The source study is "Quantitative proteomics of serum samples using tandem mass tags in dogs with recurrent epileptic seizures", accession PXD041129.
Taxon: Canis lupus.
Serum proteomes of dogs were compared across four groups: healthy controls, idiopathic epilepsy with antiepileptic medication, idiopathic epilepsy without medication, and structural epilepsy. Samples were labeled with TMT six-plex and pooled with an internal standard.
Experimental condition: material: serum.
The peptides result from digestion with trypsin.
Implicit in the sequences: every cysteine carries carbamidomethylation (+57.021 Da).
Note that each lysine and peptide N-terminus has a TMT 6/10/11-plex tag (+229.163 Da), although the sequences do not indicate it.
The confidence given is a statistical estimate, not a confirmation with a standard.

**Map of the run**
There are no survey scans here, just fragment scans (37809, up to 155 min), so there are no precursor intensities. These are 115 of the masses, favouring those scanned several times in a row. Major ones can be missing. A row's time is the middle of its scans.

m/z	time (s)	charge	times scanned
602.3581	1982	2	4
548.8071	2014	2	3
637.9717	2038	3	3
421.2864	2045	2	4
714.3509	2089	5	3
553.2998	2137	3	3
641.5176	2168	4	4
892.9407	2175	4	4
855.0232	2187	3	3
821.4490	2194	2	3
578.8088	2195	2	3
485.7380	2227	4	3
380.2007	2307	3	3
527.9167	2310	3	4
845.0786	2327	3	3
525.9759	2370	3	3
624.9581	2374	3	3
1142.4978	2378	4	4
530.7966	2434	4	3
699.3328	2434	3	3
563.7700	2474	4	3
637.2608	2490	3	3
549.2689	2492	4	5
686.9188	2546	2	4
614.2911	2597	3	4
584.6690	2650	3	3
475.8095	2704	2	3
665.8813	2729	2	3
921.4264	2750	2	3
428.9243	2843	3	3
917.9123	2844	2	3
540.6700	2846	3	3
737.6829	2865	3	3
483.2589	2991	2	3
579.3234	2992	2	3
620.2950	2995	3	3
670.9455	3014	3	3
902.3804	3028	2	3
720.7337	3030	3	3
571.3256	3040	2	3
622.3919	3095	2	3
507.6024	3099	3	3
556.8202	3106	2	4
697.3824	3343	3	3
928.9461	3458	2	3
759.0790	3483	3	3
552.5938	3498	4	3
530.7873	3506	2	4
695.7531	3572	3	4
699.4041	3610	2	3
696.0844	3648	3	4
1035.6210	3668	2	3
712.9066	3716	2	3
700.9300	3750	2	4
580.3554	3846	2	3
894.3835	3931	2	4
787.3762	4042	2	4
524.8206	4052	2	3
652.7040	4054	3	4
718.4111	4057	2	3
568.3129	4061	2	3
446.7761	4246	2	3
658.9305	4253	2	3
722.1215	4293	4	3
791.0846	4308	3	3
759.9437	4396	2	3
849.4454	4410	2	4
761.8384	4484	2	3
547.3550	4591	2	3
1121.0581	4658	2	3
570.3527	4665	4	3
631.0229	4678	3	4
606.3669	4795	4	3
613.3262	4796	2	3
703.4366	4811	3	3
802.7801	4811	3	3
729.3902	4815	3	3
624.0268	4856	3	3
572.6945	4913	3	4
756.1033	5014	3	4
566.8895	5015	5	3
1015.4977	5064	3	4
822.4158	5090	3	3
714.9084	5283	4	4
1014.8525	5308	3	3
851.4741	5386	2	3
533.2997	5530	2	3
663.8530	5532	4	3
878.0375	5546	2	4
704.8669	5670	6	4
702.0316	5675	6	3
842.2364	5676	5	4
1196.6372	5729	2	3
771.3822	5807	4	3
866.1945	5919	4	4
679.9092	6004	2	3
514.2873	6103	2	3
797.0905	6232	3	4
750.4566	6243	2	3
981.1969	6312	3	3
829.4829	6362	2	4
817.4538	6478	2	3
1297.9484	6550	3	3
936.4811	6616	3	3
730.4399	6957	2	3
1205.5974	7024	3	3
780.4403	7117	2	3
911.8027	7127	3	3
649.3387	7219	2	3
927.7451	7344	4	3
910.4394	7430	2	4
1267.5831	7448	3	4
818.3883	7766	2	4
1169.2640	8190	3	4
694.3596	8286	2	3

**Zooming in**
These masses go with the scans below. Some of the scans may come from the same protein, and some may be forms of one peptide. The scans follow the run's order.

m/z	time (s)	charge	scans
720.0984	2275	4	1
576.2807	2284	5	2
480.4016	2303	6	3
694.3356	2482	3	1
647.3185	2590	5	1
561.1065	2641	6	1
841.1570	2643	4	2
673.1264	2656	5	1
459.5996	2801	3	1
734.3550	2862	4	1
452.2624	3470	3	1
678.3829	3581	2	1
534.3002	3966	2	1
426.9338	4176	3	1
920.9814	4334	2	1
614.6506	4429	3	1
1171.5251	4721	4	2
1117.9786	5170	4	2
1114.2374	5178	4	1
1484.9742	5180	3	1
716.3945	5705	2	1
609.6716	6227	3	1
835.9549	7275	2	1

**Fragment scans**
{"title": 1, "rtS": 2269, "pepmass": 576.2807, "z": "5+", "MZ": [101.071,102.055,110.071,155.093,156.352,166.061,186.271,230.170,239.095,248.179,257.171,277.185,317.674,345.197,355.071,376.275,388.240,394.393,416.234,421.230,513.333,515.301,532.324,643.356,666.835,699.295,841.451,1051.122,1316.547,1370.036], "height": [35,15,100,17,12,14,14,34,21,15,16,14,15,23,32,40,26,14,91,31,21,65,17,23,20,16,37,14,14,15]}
Possible sequences:
1) DAVQETDAPHHDPEHQPACHK, probability 90%
Interpreted peaks: 101.071 imm. Q; 102.055 imm. E; 110.071 imm. H; 230.170 intact tag; 257.171 y2(2+); 345.197 b1; 376.275 y1; 388.240 a2; 416.234 b2; 421.230 y5(2+); 513.333 y2; 515.301 b3; 643.356 b4; 666.835 y9(2+); 841.451 y5

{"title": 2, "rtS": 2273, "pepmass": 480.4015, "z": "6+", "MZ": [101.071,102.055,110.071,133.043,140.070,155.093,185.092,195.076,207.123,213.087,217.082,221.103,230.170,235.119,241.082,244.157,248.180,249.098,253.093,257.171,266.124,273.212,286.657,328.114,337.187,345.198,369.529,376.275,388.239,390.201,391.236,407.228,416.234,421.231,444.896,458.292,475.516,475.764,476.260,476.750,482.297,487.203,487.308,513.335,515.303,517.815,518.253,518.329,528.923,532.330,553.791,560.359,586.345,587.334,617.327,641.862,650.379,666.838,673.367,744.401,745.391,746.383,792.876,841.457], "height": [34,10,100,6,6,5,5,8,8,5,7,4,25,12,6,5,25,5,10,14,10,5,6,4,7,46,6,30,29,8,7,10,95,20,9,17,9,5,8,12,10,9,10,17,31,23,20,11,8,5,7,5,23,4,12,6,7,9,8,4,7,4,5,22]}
Same neutral mass as scan 1, in a different charge state and at about the same time. Shared peaks include that scan's b2, b3, y1, y2, y2(2+), y5, y5(2+) and y9(2+).
Possible sequences:
1) DAVQETDAPHHDPEHQPACHK, probability 99%
Interpreted peaks: 101.071 imm. Q; 102.055 imm. E; 110.071 imm. H; 133.043 imm. C(cam); 185.092 int(DP-28); 207.123 int(PH-28); 213.087 int(DP); 217.082 int(TD); 230.170 intact tag; 235.119 int(PH); 253.093 int(HD); 257.171 y2(2+); 266.124 int(HQ); 337.187 y3(2+); 345.198 b1; 369.529 y7(3+); 376.275 y1; 388.239 a2; 416.234 b2; 421.231 y5(2+); 444.896 y9(3+); 476.750 y6-17(2+); 487.203 int(PHHD); 487.308 a3; 513.335 y2; 515.303 b3; 528.923 y11(3+); 553.791 y7(2+); 666.838 y9(2+); 673.367 y3; 744.401 y4; 792.876 y11(2+); 841.457 y5

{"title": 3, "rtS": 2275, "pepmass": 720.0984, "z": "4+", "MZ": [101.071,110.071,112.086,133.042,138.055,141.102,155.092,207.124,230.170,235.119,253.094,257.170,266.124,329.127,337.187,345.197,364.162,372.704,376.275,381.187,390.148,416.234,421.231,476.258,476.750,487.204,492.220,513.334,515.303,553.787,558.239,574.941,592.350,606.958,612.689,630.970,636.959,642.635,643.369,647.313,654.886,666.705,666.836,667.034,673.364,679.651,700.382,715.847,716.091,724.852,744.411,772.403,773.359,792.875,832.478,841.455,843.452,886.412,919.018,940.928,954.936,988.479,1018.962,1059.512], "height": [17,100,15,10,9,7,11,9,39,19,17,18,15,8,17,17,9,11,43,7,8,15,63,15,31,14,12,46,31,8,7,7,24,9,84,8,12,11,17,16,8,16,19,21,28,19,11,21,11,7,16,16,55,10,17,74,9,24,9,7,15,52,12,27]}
The same neutral mass as scan 2, at another charge and at about the same time. Shared peaks include scan 2's y2(2+), y3, y3(2+), y5, y5(2+), y7(2+), y9(2+) and y11(2+).
Possible sequences:
1) DAVQETDAPHHDPEHQPACHK, probability 99%
Interpreted peaks: 101.071 imm. Q; 110.071 imm. H; 133.042 imm. C(cam); 207.124 int(PH-28); 230.170 intact tag; 235.119 int(PH); 253.094 int(HD); 257.170 y2(2+); 266.124 int(HQ); 329.127 int(PAC); 337.187 y3(2+); 345.197 b1; 364.162 int(PEH); 372.704 y4(2+); 376.275 y1; 390.148 int(HHD); 416.234 b2; 421.231 y5(2+); 476.750 y6-17(2+); 487.204 int(PHHD); 492.220 int(PEHQ); 513.334 y2; 515.303 b3; 553.787 y7(2+); 606.958 y13(3+); 636.959 b15(3+); 647.313 b10(2+); 666.836 y9(2+); 673.364 y3; 679.651 b16(3+); 715.847 b11(2+); 744.411 a5; 772.403 b5; 773.359 b12(2+); 792.875 y11(2+); 841.455 y5; 886.412 b14(2+); 954.936 b15(2+); 988.479 b7; 1018.962 b16(2+); 1059.512 b8

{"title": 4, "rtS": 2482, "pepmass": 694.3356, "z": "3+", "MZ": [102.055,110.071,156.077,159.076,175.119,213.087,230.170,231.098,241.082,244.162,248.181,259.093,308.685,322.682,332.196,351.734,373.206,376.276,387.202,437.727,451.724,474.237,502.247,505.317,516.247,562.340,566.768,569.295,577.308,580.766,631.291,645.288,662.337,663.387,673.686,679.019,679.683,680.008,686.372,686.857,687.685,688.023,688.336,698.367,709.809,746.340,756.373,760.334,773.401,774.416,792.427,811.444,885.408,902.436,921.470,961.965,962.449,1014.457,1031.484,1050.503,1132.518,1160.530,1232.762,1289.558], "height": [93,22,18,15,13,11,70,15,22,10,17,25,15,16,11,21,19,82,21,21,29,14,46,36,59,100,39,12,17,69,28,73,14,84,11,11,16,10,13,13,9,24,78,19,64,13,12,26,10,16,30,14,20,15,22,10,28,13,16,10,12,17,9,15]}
Possible sequences:
1) REEEEEEEETGEK, probability 99%
Interpreted peaks: 102.055 imm. E; 159.076 int(TG); 213.087 int(ET-18); 230.170 intact tag; 231.098 int(ET); 241.082 int(EE-18); 259.093 int(EE); 322.682 b3(2+); 332.196 y4(2+); 376.276 y1; 387.202 b4(2+); 451.724 b5(2+); 505.317 y2; 516.247 b6(2+); 562.340 y3; 580.766 b7(2+); 645.288 b8(2+); 663.387 y4; 688.336 p-18(3+); 709.809 b9(2+); 756.373 b4-17; 760.334 b10(2+); 773.401 b4; 774.416 y5-18; 792.427 y5; 885.408 b5-17; 902.436 b5; 921.470 y6; 1014.457 b6-17; 1031.484 b6; 1050.503 y7; 1160.530 b7; 1289.558 b8

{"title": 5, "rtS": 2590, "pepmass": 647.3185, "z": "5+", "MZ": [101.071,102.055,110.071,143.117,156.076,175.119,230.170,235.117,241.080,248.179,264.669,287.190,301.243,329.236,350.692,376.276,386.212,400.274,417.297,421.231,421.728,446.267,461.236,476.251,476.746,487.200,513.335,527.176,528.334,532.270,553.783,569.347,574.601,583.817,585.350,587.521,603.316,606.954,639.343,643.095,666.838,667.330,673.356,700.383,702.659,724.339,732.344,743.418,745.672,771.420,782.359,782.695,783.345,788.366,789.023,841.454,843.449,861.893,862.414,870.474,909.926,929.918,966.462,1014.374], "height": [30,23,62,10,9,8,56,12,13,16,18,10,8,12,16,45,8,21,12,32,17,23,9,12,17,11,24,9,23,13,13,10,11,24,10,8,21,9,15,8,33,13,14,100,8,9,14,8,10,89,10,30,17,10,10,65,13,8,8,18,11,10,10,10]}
Relative to scan 1, this peptide measures about 355.19 Da heavier. The peaks in common include that scan's y1, y2, y5, y5(2+) and y9(2+). Shifted by that mass: that scan's b1 to 700.383 (b5 here), b2 to 771.420 (b6 here), b3 to 870.474 (b7 here).
Possible sequences:
1) GLQGDAVQETDAPHHDPEHQPACHK, probability 99%
Interpreted peaks: 101.071 imm. Q; 102.055 imm. E; 110.071 imm. H; 230.170 intact tag; 235.117 int(PH); 287.190 b1; 376.276 y1; 400.274 b2; 421.231 y5(2+); 476.746 y6-17(2+); 487.200 int(PHHD); 513.335 y2; 528.334 b3; 553.783 y7(2+); 574.601 y12(3+); 585.350 b4; 606.954 y13(3+); 666.838 y9(2+); 673.356 y3; 700.383 b5; 702.659 y16(3+); 724.339 y10(2+); 743.418 a6; 745.672 y17(3+); 771.420 b6; 788.366 y18(3+); 841.454 y5; 870.474 b7; 909.926 y13(2+)

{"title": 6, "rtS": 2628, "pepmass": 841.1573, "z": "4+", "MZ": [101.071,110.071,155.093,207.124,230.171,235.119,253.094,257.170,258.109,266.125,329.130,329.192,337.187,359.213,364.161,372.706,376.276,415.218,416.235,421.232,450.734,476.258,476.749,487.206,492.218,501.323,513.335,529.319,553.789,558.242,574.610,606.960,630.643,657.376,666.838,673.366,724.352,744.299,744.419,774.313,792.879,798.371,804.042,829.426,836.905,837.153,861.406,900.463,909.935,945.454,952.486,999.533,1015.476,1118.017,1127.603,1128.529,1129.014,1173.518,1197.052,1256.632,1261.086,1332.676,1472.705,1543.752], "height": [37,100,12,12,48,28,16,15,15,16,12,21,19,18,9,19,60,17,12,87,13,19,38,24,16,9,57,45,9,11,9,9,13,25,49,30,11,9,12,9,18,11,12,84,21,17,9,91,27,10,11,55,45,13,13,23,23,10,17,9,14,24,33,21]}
Relative to scan 5, this peptide measures about 129.04 Da heavier. Recurring here: that scan's y3, y5(2+), y7(2+), y9(2+), y10(2+), y12(3+), y13(2+) and y13(3+). Moved by the same mass: that scan's b1 to 416.235 (b2 here), b2 to 529.319 (b3 here), b3 to 657.376 (b4 here), b5 to 829.426 (b6 here), b6 to 900.463 (b7 here).
Possible sequences:
1) EGLQGDAVQETDAPHHDPEHQPACHK, probability 99%
Interpreted peaks: 101.071 imm. Q; 110.071 imm. H; 207.124 int(PH-28); 230.171 intact tag; 235.119 int(PH); 253.094 int(HD); 257.170 y2(2+); 258.109 int(QE); 266.125 int(HQ); 329.130 int(PAC); 337.187 y3(2+); 359.213 b1; 364.161 int(PEH); 372.706 y4(2+); 376.276 y1; 416.235 b2; 421.232 y5(2+); 476.749 y6-17(2+); 487.206 int(PHHD); 492.218 int(PEHQ); 501.323 a3; 513.335 y2; 529.319 b3; 553.789 y7(2+); 574.610 y12(3+); 606.960 y13(3+); 630.643 y14(3+); 657.376 b4; 666.838 y9(2+); 673.366 y3; 724.352 y10(2+); 792.879 y11(2+); 798.371 b20(3+); 829.426 b6; 836.905 p-17(4+); 837.153 p-17(4+) 13C; 861.406 y12(2+); 900.463 b7; 909.935 y13(2+); 945.454 y14(2+); 952.486 y6-17; 999.533 b8; 1015.476 b17(2+); 1118.017 y17(2+); 1127.603 b9; 1128.529 b19(2+); 1173.518 y18-17(2+); 1197.052 b20(2+); 1256.632 b10; 1261.086 b21(2+); 1332.676 y9; 1472.705 b12; 1543.752 b13

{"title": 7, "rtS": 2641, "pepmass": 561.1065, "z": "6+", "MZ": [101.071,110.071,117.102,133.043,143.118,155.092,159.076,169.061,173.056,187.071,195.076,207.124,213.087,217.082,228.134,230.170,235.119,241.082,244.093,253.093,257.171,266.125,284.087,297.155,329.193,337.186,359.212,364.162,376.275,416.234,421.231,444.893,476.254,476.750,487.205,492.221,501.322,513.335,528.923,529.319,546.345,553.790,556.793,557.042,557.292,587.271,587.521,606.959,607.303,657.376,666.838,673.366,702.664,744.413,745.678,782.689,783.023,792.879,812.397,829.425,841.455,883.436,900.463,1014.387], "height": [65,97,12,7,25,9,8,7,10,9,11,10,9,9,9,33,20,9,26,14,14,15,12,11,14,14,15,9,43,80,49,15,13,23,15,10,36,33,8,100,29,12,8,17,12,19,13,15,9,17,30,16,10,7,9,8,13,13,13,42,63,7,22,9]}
Same neutral mass as scan 6, at another charge and at about the same time. The peaks in common include that scan's y2(2+), y3, y3(2+), y5(2+), y7(2+), y9(2+), y11(2+) and y13(3+).
Possible sequences:
1) EGLQGDAVQETDAPHHDPEHQPACHK, probability 99%
Interpreted peaks: 101.071 imm. Q; 110.071 imm. H; 133.043 imm. C(cam); 159.076 int(DA-28); 173.056 int(GD); 187.071 int(DA); 207.124 int(PH-28); 213.087 int(DP); 217.082 int(TD); 228.134 int(VQ); 230.170 intact tag; 235.119 int(PH); 244.093 int(GDA); 253.093 int(HD); 257.171 y2(2+); 266.125 int(HQ); 297.155 int(QPA); 337.186 y3(2+); 359.212 b1; 364.162 int(PEH); 376.275 y1; 416.234 b2; 421.231 y5(2+); 444.893 y9(3+); 476.750 y6-17(2+); 487.205 int(PHHD); 492.221 int(PEHQ); 501.322 a3; 513.335 y2; 528.923 y11(3+); 529.319 b3; 553.790 y7(2+); 606.959 y13(3+); 657.376 b4; 666.838 y9(2+); 673.366 y3; 702.664 y16(3+); 745.678 y17(3+); 792.879 y11(2+); 812.397 b6-17; 829.425 b6; 841.455 y5; 883.436 b7-17; 900.463 b7

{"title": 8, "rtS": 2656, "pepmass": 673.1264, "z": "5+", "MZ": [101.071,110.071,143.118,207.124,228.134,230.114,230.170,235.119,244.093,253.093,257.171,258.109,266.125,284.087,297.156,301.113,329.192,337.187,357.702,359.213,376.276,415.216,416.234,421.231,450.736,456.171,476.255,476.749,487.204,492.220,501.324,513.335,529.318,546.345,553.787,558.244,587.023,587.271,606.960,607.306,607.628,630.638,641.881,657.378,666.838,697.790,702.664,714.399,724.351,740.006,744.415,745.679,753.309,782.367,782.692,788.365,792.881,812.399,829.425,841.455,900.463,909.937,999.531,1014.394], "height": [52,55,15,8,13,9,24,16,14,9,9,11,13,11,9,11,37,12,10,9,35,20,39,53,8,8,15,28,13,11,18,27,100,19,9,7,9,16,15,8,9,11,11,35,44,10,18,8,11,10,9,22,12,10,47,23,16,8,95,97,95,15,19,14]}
Same neutral mass as scan 7, in a different charge state and at about the same time. Shared peaks include that scan's y5, y5(2+), y7(2+), y9(2+), y11(2+), y13(3+), y16(3+) and y17(3+).
Possible sequences:
1) EGLQGDAVQETDAPHHDPEHQPACHK, probability 99%
Interpreted peaks: 101.071 imm. Q; 110.071 imm. H; 207.124 int(PH-28); 228.134 int(VQ); 230.114 int(QE-28); 230.170 intact tag; 235.119 int(PH); 244.093 int(GDA); 253.093 int(HD); 257.171 y2(2+); 258.109 int(QE); 266.125 int(HQ); 297.156 int(QPA); 301.113 int(QGD); 337.187 y3(2+); 359.213 b1; 376.276 y1; 416.234 b2; 421.231 y5(2+); 476.749 y6-17(2+); 487.204 int(PHHD); 492.220 int(PEHQ); 501.324 a3; 513.335 y2; 529.318 b3; 553.787 y7(2+); 606.960 y13(3+); 630.638 y14(3+); 657.378 b4; 666.838 y9(2+); 702.664 y16(3+); 714.399 b5; 724.351 y10(2+); 745.679 y17(3+); 788.365 y18(3+); 792.881 y11(2+); 812.399 b6-17; 829.425 b6; 841.455 y5; 900.463 b7; 909.937 y13(2+); 999.531 b8

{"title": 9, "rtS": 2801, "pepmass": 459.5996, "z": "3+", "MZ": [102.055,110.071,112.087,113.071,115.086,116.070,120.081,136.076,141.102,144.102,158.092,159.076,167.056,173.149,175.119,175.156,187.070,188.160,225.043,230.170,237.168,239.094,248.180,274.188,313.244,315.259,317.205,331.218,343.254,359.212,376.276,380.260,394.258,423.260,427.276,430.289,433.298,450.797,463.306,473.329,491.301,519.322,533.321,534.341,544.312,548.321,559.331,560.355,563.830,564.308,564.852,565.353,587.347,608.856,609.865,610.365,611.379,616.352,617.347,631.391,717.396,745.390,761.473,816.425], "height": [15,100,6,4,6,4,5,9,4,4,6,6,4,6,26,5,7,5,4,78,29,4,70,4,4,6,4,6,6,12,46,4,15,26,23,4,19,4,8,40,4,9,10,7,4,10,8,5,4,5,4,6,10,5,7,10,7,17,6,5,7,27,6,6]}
Possible sequences:
1) EVTGEASPK as its M+1 isotope, probability 99%
Interpreted peaks: 102.055 imm. E; 230.170 intact tag; 237.168 y2(2+); 331.218 a1; 359.212 b1; 376.276 y1; 430.289 a2; 473.329 y2; 559.331 b3; 560.355 y3; 616.352 b4; 631.391 y4; 717.396 a5; 745.390 b5; 816.425 b6

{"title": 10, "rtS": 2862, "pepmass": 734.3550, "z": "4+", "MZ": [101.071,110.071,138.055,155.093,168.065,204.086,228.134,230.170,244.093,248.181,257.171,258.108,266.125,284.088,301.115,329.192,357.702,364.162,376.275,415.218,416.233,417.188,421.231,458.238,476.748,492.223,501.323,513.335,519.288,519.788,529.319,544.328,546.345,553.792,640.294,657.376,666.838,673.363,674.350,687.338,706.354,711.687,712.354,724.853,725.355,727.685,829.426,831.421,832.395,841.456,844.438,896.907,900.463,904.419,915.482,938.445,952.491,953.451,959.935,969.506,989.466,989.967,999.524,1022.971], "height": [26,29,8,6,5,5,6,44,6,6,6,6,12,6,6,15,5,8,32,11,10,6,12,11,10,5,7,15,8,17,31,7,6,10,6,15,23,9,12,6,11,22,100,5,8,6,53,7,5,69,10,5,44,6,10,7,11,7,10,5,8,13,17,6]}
Compared with scan 1, this peptide measures about 57.02 Da heavier. Shared peaks include that scan's y1, y2, y2(2+), y5, y5(2+) and y9(2+).
Possible sequences:
1) GDAVQETDAPHHDPEHQPACHK, probability 90%
Interpreted peaks: 101.071 imm. Q; 110.071 imm. H; 230.170 intact tag; 257.171 y2(2+); 364.162 int(PEH); 376.275 y1; 421.231 y5(2+); 476.748 y6-17(2+); 492.223 int(PEHQ); 513.335 y2; 553.792 y7(2+); 666.838 y9(2+); 673.363 y3; 829.426 b6; 841.456 y5; 952.491 y6-17; 969.506 y6

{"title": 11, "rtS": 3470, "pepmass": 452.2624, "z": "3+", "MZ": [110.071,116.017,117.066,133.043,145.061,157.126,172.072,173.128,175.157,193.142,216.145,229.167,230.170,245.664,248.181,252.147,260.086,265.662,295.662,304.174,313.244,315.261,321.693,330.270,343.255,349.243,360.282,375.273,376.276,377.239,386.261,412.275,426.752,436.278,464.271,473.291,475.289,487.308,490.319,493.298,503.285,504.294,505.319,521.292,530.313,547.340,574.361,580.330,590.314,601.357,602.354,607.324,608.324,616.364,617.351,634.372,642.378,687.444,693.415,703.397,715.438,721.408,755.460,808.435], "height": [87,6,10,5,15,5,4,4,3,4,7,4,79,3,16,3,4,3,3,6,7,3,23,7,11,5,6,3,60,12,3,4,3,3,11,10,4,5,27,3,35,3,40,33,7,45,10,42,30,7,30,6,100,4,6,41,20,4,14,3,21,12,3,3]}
Possible sequences:
1) FSGSISGNK, probability 99%
Interpreted peaks: 117.066 int(SG-28); 145.061 int(SG); 172.072 int(GN); 230.170 intact tag; 245.664 y2(2+); 265.662 y3-17(2+); 349.243 a1; 376.276 y1; 377.239 b1; 436.278 a2; 464.271 b2; 473.291 y2-17; 490.319 y2; 493.298 a3; 503.285 b3-18; 521.292 b3; 530.313 y3-17; 547.340 y3; 580.330 a4; 590.314 b4-18; 608.324 b4; 616.364 y4-18; 617.351 y4-17; 634.372 y4; 693.415 a5; 703.397 b5-18; 721.408 b5; 808.435 b6
Further peaks fit a co-eluting peptide: LCVLHEK (3+), giving 505.319 y2; 602.354 b3; 642.378 y3; 715.438 b4; 755.460 y4

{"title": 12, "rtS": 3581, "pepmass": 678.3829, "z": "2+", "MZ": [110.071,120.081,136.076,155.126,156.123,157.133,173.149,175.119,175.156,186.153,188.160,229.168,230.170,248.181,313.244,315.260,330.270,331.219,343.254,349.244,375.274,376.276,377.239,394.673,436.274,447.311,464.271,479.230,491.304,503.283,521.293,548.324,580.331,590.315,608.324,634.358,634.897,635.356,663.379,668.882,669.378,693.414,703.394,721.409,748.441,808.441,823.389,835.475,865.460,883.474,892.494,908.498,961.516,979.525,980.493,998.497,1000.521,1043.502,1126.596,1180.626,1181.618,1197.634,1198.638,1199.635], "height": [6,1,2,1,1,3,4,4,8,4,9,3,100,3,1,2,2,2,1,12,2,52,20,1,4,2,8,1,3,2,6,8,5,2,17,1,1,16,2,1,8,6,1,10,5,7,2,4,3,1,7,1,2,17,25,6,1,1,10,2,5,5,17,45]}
Compared with scan 11, this peptide measures about 0.99 Da heavier. The peaks in common include that scan's b1, b2, b3, b4, b5, b6 and y1. Shifted by that mass: scan 11's y2 to 491.304, y3 to 548.324, y4 to 635.356.
Possible sequences:
1) FSGSISGN(deam)K, probability 99%
Interpreted peaks: 120.081 imm. F; 230.170 intact tag; 349.244 a1; 376.276 y1; 377.239 b1; 436.274 a2; 464.271 b2; 491.304 y2; 503.283 b3-18; 521.293 b3; 548.324 y3; 580.331 a4; 590.315 b4-18; 608.324 b4; 635.356 y4; 669.378 p-18(2+); 693.414 a5; 703.394 b5-18; 721.409 b5; 748.441 y5; 808.441 b6; 835.475 y6; 865.460 b7; 892.494 y7; 961.516 y8-18; 979.525 y8; 980.493 b8

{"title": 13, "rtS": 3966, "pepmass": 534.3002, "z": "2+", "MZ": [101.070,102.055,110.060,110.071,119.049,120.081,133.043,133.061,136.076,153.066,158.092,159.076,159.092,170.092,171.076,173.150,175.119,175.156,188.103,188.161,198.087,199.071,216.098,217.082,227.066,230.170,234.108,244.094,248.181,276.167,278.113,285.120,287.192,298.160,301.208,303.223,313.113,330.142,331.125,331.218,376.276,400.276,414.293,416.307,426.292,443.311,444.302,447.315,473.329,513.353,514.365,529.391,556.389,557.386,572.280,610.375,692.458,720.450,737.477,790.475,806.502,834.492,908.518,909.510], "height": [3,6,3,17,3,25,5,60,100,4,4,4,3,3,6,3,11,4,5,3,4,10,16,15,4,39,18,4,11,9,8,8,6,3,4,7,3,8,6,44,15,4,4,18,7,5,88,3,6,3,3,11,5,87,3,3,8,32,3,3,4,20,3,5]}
Possible sequences:
1) TIIYNTN, probability 99%
Interpreted peaks: 133.061 y1; 136.076 imm. Y; 216.098 y2-18; 217.082 y2-17; 230.170 intact tag; 234.108 y2; 278.113 int(YN); 303.223 a1; 330.142 y3-18; 331.125 y3-17; 331.218 b1; 416.307 a2; 426.292 b2-18; 444.302 b2; 529.391 a3; 557.386 b3; 692.458 a4; 720.450 b4; 806.502 a5; 834.492 b5

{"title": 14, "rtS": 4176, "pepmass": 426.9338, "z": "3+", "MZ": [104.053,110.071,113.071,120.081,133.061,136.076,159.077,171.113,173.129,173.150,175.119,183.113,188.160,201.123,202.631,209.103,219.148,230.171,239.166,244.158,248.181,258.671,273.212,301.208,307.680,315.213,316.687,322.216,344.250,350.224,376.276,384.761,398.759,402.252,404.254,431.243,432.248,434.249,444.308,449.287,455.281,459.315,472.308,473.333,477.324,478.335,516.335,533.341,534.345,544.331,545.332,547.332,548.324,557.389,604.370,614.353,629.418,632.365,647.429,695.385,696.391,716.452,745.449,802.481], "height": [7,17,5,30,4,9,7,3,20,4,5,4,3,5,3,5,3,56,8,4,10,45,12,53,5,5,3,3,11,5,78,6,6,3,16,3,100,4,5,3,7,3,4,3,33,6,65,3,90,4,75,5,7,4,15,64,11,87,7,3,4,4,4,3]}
Possible sequences:
1) AMLSLGTK, probability 99%
Interpreted peaks: 104.053 imm. M; 159.077 int(GT); 171.113 int(LG); 173.129 int(LS-28); 183.113 int(LS-18); 201.123 int(LS); 230.171 intact tag; 239.166 y2(2+); 258.671 y3-18(2+); 273.212 a1; 301.208 b1; 315.213 y4-18(2+); 376.276 y1; 404.254 a2; 432.248 b2; 459.315 y2-18; 477.324 y2; 516.335 y3-18; 534.345 y3; 545.332 b3; 604.370 a4; 614.353 b4-18; 629.418 y4-18; 632.365 b4; 647.429 y4; 716.452 y5-18; 745.449 b5

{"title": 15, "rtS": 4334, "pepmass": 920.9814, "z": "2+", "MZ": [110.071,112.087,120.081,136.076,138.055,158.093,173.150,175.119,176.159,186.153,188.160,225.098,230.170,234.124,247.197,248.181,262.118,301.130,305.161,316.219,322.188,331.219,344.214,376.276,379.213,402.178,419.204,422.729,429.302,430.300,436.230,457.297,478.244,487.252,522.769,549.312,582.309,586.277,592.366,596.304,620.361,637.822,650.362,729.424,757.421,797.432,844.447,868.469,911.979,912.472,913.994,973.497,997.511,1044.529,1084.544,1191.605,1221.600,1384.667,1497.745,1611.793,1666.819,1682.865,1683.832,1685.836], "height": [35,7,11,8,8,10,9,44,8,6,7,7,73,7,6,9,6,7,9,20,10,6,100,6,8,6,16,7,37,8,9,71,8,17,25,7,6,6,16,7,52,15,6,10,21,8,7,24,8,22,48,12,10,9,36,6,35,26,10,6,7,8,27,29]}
Possible sequences:
1) NLYHSEAFTINFR, probability 99%
Interpreted peaks: 110.071 imm. H; 112.087 imm. R-17; 120.081 imm. F; 136.076 imm. Y; 158.093 y1-17; 175.119 y1; 225.098 int(HS); 230.170 intact tag; 234.124 int(NF-28); 262.118 int(NF); 301.130 int(YH); 305.161 y2-17; 316.219 a1; 322.188 y2; 344.214 b1; 419.204 y3-17; 429.302 a2; 436.230 y3; 457.297 b2; 478.244 b6-18(2+); 487.252 b6(2+); 522.769 b7(2+); 549.312 y4; 592.366 a3; 596.304 b8(2+); 620.361 b3; 637.822 b9-18(2+); 650.362 y5; 729.424 a4; 757.421 b4; 797.432 y6; 844.447 b5; 868.469 y7; 911.979 p-18(2+); 912.472 p-17(2+); 973.497 b6; 997.511 y8; 1044.529 b7; 1084.544 y9; 1191.605 b8; 1221.600 y10; 1384.667 y11; 1497.745 y12

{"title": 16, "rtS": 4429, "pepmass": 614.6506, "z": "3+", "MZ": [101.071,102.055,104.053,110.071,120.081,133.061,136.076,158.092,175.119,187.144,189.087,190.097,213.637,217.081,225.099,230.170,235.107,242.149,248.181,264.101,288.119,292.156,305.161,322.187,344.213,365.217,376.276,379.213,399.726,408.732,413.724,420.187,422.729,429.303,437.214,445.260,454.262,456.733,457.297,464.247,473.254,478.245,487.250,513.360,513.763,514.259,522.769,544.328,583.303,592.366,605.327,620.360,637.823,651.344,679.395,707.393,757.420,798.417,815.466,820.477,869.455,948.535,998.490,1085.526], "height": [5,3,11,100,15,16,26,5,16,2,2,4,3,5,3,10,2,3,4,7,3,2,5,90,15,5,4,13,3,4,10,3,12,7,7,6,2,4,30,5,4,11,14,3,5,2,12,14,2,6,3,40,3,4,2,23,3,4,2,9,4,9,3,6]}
Against scan 15, this peptide measures about 0.98 Da heavier. Shared peaks include scan 15's b1, b2, b3, b4, b6(2+), b7(2+), y1 and y2. Shifted by that mass: scan 15's y3 to 437.214, y5 to 651.344, y6 to 798.417, y7 to 869.455, y8 to 998.490.
Possible sequences:
1) NLYHSEAFTIN(deam)FR, probability 99%
Interpreted peaks: 102.055 imm. E; 110.071 imm. H; 120.081 imm. F; 136.076 imm. Y; 158.092 y1-17; 175.119 y1; 189.087 int(SE-28); 217.081 int(SE); 225.099 int(HS); 230.170 intact tag; 288.119 int(SEA); 305.161 y2-17; 322.187 y2; 344.213 b1; 379.213 b4(2+); 413.724 b5-18(2+); 420.187 y3-17; 422.729 b5(2+); 429.303 a2; 437.214 y3; 457.297 b2; 478.245 b6-18(2+); 487.250 b6(2+); 513.763 b7-18(2+); 514.259 b7-17(2+); 522.769 b7(2+); 592.366 a3; 620.360 b3; 637.823 b9-18(2+); 651.344 y5; 757.420 b4; 798.417 y6; 869.455 y7; 998.490 y8; 1085.526 y9

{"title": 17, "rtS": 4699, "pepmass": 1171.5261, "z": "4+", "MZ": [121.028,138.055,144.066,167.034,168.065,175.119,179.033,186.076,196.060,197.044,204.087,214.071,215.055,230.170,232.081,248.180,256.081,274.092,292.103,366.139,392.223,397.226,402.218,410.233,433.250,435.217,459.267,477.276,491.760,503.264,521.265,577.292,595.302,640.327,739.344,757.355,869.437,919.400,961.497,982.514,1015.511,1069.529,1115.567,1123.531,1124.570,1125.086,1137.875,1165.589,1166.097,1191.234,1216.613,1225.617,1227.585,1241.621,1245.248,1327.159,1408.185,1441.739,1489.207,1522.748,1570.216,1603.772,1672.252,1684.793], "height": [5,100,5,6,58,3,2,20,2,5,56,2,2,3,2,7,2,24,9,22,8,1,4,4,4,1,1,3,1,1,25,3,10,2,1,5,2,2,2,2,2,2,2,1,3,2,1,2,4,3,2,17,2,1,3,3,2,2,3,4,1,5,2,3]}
Possible sequences:
1) GDTHTQIMQGLGFNLTER plus an N-glycan near 2434 Da; its composition is open, taking the precursor as the M+2 isotope peak, probability 90%
Interpreted peaks: 138.055 HexNAc fragment oxonium; 144.066 HexNAc fragment oxonium; 168.065 HexNAc-2H2O oxonium; 175.119 y1; 186.076 HexNAc-H2O oxonium; 204.087 HexNAc oxonium; 230.170 intact tag; 274.092 NeuAc-H2O oxonium; 292.103 NeuAc oxonium; 366.139 HexHexNAc oxonium; 402.218 b2; 435.217 b6(2+); 491.760 b7(2+); 503.264 b3; 640.327 b4; 869.437 b6; 982.514 b7; 1225.617 Y1(2+); 1241.621 b9; 1327.159 Y2(2+); 1408.185 Y3(2+); 1489.207 Y4(2+); 1570.216 Y5(2+)

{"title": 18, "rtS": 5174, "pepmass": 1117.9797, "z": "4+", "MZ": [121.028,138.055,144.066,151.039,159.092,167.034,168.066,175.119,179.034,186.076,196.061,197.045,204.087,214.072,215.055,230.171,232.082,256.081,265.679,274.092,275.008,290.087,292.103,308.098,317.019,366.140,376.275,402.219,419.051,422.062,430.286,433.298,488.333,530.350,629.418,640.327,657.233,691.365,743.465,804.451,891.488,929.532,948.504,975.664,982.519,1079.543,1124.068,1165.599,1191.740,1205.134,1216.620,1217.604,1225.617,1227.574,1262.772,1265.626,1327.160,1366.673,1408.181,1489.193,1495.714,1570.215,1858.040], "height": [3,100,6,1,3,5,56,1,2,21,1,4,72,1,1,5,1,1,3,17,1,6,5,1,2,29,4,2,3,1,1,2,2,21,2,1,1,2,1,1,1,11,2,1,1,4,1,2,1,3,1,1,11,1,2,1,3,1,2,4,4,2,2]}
Possible sequences:
1) GDTHTQIMQGLGFN(HexNAc4Hex5NeuAc1NeuGc1)LTER as its M+1 isotope, probability 90%
Interpreted peaks: 138.055 HexNAc fragment oxonium; 144.066 HexNAc fragment oxonium; 168.066 HexNAc-2H2O oxonium; 175.119 y1; 186.076 HexNAc-H2O oxonium; 204.087 HexNAc oxonium; 230.171 intact tag; 274.092 NeuAc-H2O oxonium; 290.087 NeuGc-H2O oxonium; 292.103 NeuAc oxonium; 308.098 NeuGc oxonium; 366.140 HexHexNAc oxonium; 402.219 b2; 640.327 b4; 657.233 HexHexNAcNeuAc oxonium; 982.519 b7; 1124.068 Y0(2+); 1225.617 Y1(2+); 1265.626 y11; 1327.160 Y2(2+); 1408.181 Y3(2+); 1489.193 Y4(2+)

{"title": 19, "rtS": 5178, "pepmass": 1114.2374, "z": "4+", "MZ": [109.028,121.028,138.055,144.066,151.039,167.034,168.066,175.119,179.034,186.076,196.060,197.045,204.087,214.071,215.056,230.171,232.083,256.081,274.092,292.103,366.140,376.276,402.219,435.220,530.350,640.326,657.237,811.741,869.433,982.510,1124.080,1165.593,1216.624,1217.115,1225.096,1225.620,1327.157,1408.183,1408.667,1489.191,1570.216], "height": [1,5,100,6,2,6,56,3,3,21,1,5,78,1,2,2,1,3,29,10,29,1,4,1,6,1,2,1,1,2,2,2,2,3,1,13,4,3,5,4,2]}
Possible sequences:
1) GDTHTQIMQGLGFN(HexNAc4Hex5NeuAc2)LTER as its M+2 isotope, probability 90%
Interpreted peaks: 138.055 HexNAc fragment oxonium; 144.066 HexNAc fragment oxonium; 168.066 HexNAc-2H2O oxonium; 175.119 y1; 186.076 HexNAc-H2O oxonium; 204.087 HexNAc oxonium; 230.171 intact tag; 274.092 NeuAc-H2O oxonium; 292.103 NeuAc oxonium; 366.140 HexHexNAc oxonium; 402.219 b2; 435.220 b6(2+); 640.326 b4; 657.237 HexHexNAcNeuAc oxonium; 869.433 b6; 982.510 b7; 1124.080 Y0(2+); 1225.620 Y1(2+); 1327.157 Y2(2+); 1408.183 Y3(2+)

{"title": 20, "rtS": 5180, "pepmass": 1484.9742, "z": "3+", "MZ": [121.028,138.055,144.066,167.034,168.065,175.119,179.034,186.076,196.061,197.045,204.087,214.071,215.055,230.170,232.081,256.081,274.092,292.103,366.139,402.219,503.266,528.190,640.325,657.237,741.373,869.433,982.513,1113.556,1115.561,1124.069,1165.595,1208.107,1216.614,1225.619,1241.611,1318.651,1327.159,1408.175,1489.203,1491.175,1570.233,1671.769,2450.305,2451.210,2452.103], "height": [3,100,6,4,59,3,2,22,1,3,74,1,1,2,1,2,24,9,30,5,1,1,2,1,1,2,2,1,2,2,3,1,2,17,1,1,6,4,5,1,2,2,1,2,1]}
Possible sequences:
1) GDTHTQIMQGLGFN(HexNAc4Hex5NeuAc2)LTER as its M+1 isotope, probability 90%
Interpreted peaks: 138.055 HexNAc fragment oxonium; 144.066 HexNAc fragment oxonium; 168.065 HexNAc-2H2O oxonium; 175.119 y1; 186.076 HexNAc-H2O oxonium; 204.087 HexNAc oxonium; 230.170 intact tag; 274.092 NeuAc-H2O oxonium; 292.103 NeuAc oxonium; 366.139 HexHexNAc oxonium; 402.219 b2; 503.266 b3; 528.190 Hex2HexNAc oxonium; 640.325 b4; 657.237 HexHexNAcNeuAc oxonium; 741.373 b5; 869.433 b6; 982.513 b7; 1113.556 b8; 1124.069 Y0(2+); 1225.619 Y1(2+); 1241.611 b9; 1327.159 Y2(2+); 1408.175 Y3(2+); 1489.203 Y4(2+); 1570.233 Y5(2+)

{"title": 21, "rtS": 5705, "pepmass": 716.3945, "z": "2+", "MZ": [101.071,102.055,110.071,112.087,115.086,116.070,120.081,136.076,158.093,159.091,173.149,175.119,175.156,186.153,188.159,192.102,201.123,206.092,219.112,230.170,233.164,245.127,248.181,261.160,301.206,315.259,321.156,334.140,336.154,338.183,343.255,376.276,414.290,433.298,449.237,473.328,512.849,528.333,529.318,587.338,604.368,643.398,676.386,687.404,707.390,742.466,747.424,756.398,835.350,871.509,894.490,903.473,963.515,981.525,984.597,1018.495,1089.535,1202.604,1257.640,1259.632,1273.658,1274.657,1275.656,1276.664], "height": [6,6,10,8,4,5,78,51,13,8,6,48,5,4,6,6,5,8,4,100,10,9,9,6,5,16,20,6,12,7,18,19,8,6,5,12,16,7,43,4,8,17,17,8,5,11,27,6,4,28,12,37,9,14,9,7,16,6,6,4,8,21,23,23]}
Possible sequences:
1) LADFAFSLYR, probability 99%
Interpreted peaks: 112.087 imm. R-17; 120.081 imm. F; 136.076 imm. Y; 158.093 y1-17; 175.119 y1; 201.123 int(SL); 219.112 int(FA); 230.170 intact tag; 315.259 a1; 321.156 y2-17; 334.140 int(ADF); 338.183 y2; 343.255 b1; 414.290 b2; 529.318 b3; 676.386 b4; 707.390 p-18(2+); 747.424 b5; 756.398 y6; 894.490 b6; 903.473 y7; 963.515 b7-18; 981.525 b7; 1018.495 y8; 1089.535 y9

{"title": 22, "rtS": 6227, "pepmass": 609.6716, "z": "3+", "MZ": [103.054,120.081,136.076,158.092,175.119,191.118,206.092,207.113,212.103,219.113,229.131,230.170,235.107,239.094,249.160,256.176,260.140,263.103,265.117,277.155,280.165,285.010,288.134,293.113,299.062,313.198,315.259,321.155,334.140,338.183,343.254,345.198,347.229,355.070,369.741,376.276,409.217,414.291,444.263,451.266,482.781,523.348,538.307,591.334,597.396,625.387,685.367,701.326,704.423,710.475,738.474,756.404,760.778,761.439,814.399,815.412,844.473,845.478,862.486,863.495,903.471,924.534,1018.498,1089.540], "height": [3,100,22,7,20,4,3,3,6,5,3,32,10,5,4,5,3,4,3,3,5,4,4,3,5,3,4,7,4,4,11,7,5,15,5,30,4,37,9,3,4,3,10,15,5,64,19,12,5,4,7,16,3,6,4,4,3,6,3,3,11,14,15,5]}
Compared with scan 21, this peptide measures about 395.22 Da heavier. The peaks in common include scan 21's b1, b2, y1, y2, y6, y7, y8 and y9. Moved by the same mass: scan 21's b3 to 924.534 (b7 here).
Possible sequences:
1) IAPNLADFAFSLYR, probability 99%
Interpreted peaks: 120.081 imm. F; 136.076 imm. Y; 158.092 y1-17; 175.119 y1; 191.118 int(FA-28); 207.113 int(FS-28); 212.103 int(PN); 219.113 int(FA); 230.170 intact tag; 235.107 int(FS); 249.160 int(LY-28); 263.103 int(DF); 277.155 int(LY); 315.259 a1; 321.155 y2-17; 334.140 int(ADF); 338.183 y2; 343.254 b1; 414.291 b2; 451.266 y3; 597.396 a4; 625.387 b4; 685.367 y5; 710.475 a5; 738.474 b5; 756.404 y6; 903.471 y7; 924.534 b7; 1018.498 y8; 1089.540 y9
Further peaks fit a co-eluting peptide: DVFLGTFLYEYAR (3+), giving 409.217 y3; 444.263 b2; 591.334 b3; 701.326 y5; 704.423 b4; 761.439 b5; 862.486 b6

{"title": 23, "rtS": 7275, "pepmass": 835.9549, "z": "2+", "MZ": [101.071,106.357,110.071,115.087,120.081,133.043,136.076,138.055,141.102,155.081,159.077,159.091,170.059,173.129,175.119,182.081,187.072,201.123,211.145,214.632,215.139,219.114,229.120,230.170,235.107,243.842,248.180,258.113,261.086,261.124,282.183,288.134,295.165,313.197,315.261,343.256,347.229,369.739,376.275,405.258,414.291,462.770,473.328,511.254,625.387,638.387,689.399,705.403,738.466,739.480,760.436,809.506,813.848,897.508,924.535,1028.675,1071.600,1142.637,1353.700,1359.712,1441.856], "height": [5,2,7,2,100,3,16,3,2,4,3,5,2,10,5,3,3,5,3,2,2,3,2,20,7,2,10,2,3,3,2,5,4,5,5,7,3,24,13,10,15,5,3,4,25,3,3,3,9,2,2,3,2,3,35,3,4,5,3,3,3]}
Compared with scan 22, this peptide measures about 156.10 Da lighter. Shared peaks include scan 22's b1, b2, b4, b5 and b7. Shifted by that mass: that scan's y2 to 182.081 (y1 here), y3 to 295.165 (y2 here).
Possible sequences:
1) IAPNLADFAFSLY, probability 99%
Interpreted peaks: 120.081 imm. F; 136.076 imm. Y; 159.077 int(AD-28); 173.129 int(SL-28); 182.081 y1; 187.072 int(AD); 201.123 int(SL); 219.114 int(FA); 230.170 intact tag; 235.107 int(FS); 295.165 y2; 315.261 a1; 343.256 b1; 414.291 b2; 511.254 y4-18; 625.387 b4; 738.466 b5; 809.506 b6; 924.535 b7; 1071.600 b8; 1142.637 b9; 1359.712 b11-17

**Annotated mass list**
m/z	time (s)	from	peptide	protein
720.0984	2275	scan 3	DAVQETDAPHHDPEHQPACHK	SERPINA1
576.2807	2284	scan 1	DAVQETDAPHHDPEHQPACHK	SERPINA1
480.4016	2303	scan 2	DAVQETDAPHHDPEHQPACHK	SERPINA1
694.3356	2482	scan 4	REEEEEEEETGEK	Chromogranin-A (A0A8C0LS36)
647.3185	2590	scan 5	GLQGDAVQETDAPHHDPEHQPACHK	SERPINA1
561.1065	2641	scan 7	EGLQGDAVQETDAPHHDPEHQPACHK	SERPINA1
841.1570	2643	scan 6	EGLQGDAVQETDAPHHDPEHQPACHK	SERPINA1
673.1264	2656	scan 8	EGLQGDAVQETDAPHHDPEHQPACHK	SERPINA1
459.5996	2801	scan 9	EVTGEASPK as its M+1 isotope	Chromogranin-A (A0A8C0LS36)
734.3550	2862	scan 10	GDAVQETDAPHHDPEHQPACHK	SERPINA1
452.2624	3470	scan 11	FSGSISGNK	a variant or close relative of Ig-like domain-containing protein (A0A8I3Q2W5)
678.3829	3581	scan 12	FSGSISGN(deam)K	a variant or close relative of Ig-like domain-containing protein (A0A8I3Q2W5)
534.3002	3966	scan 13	TIIYNTN	Ig-like domain-containing protein (A0A8I3Q2W5)
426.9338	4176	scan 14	AMLSLGTK	SERPINA1
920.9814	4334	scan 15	NLYHSEAFTINFR	a variant or close relative of SERPINA1
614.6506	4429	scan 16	NLYHSEAFTIN(deam)FR	a variant or close relative of SERPINA1
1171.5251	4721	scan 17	GDTHTQIMQGLGFNLTER carrying about 2434 Da of N-glycan of unsettled composition, taking the precursor as the M+2 isotope peak	SERPINA1
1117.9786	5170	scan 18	GDTHTQIMQGLGFN(HexNAc4Hex5NeuAc1NeuGc1)LTER as its M+1 isotope	SERPINA1
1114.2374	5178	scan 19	GDTHTQIMQGLGFN(HexNAc4Hex5NeuAc2)LTER as its M+2 isotope	SERPINA1
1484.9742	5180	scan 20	GDTHTQIMQGLGFN(HexNAc4Hex5NeuAc2)LTER as its M+1 isotope	SERPINA1
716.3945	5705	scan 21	LADFAFSLYR	SERPINA1
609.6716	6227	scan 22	IAPNLADFAFSLYR	SERPINA1
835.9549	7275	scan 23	IAPNLADFAFSLY	SERPINA1

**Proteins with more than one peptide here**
- Scans 1, 2, 3, 5, 6, 7, 8, 10, 14, 15, 16, 17, 18, 19, 20, 21, 22 and 23: 10 peptides of Serpin family A member 1 (SERPINA1, A0A8P0SPL0) or of its close relatives.
- Scans 4 and 9: 2 peptides of Chromogranin-A (A0A8C0LS36). These scans cover residues 430-438 and 532-544 of its 762 residues.
- Scans 11, 12 and 13: 2 peptides of Ig-like domain-containing protein (A0A8I3Q2W5) or of its close relatives.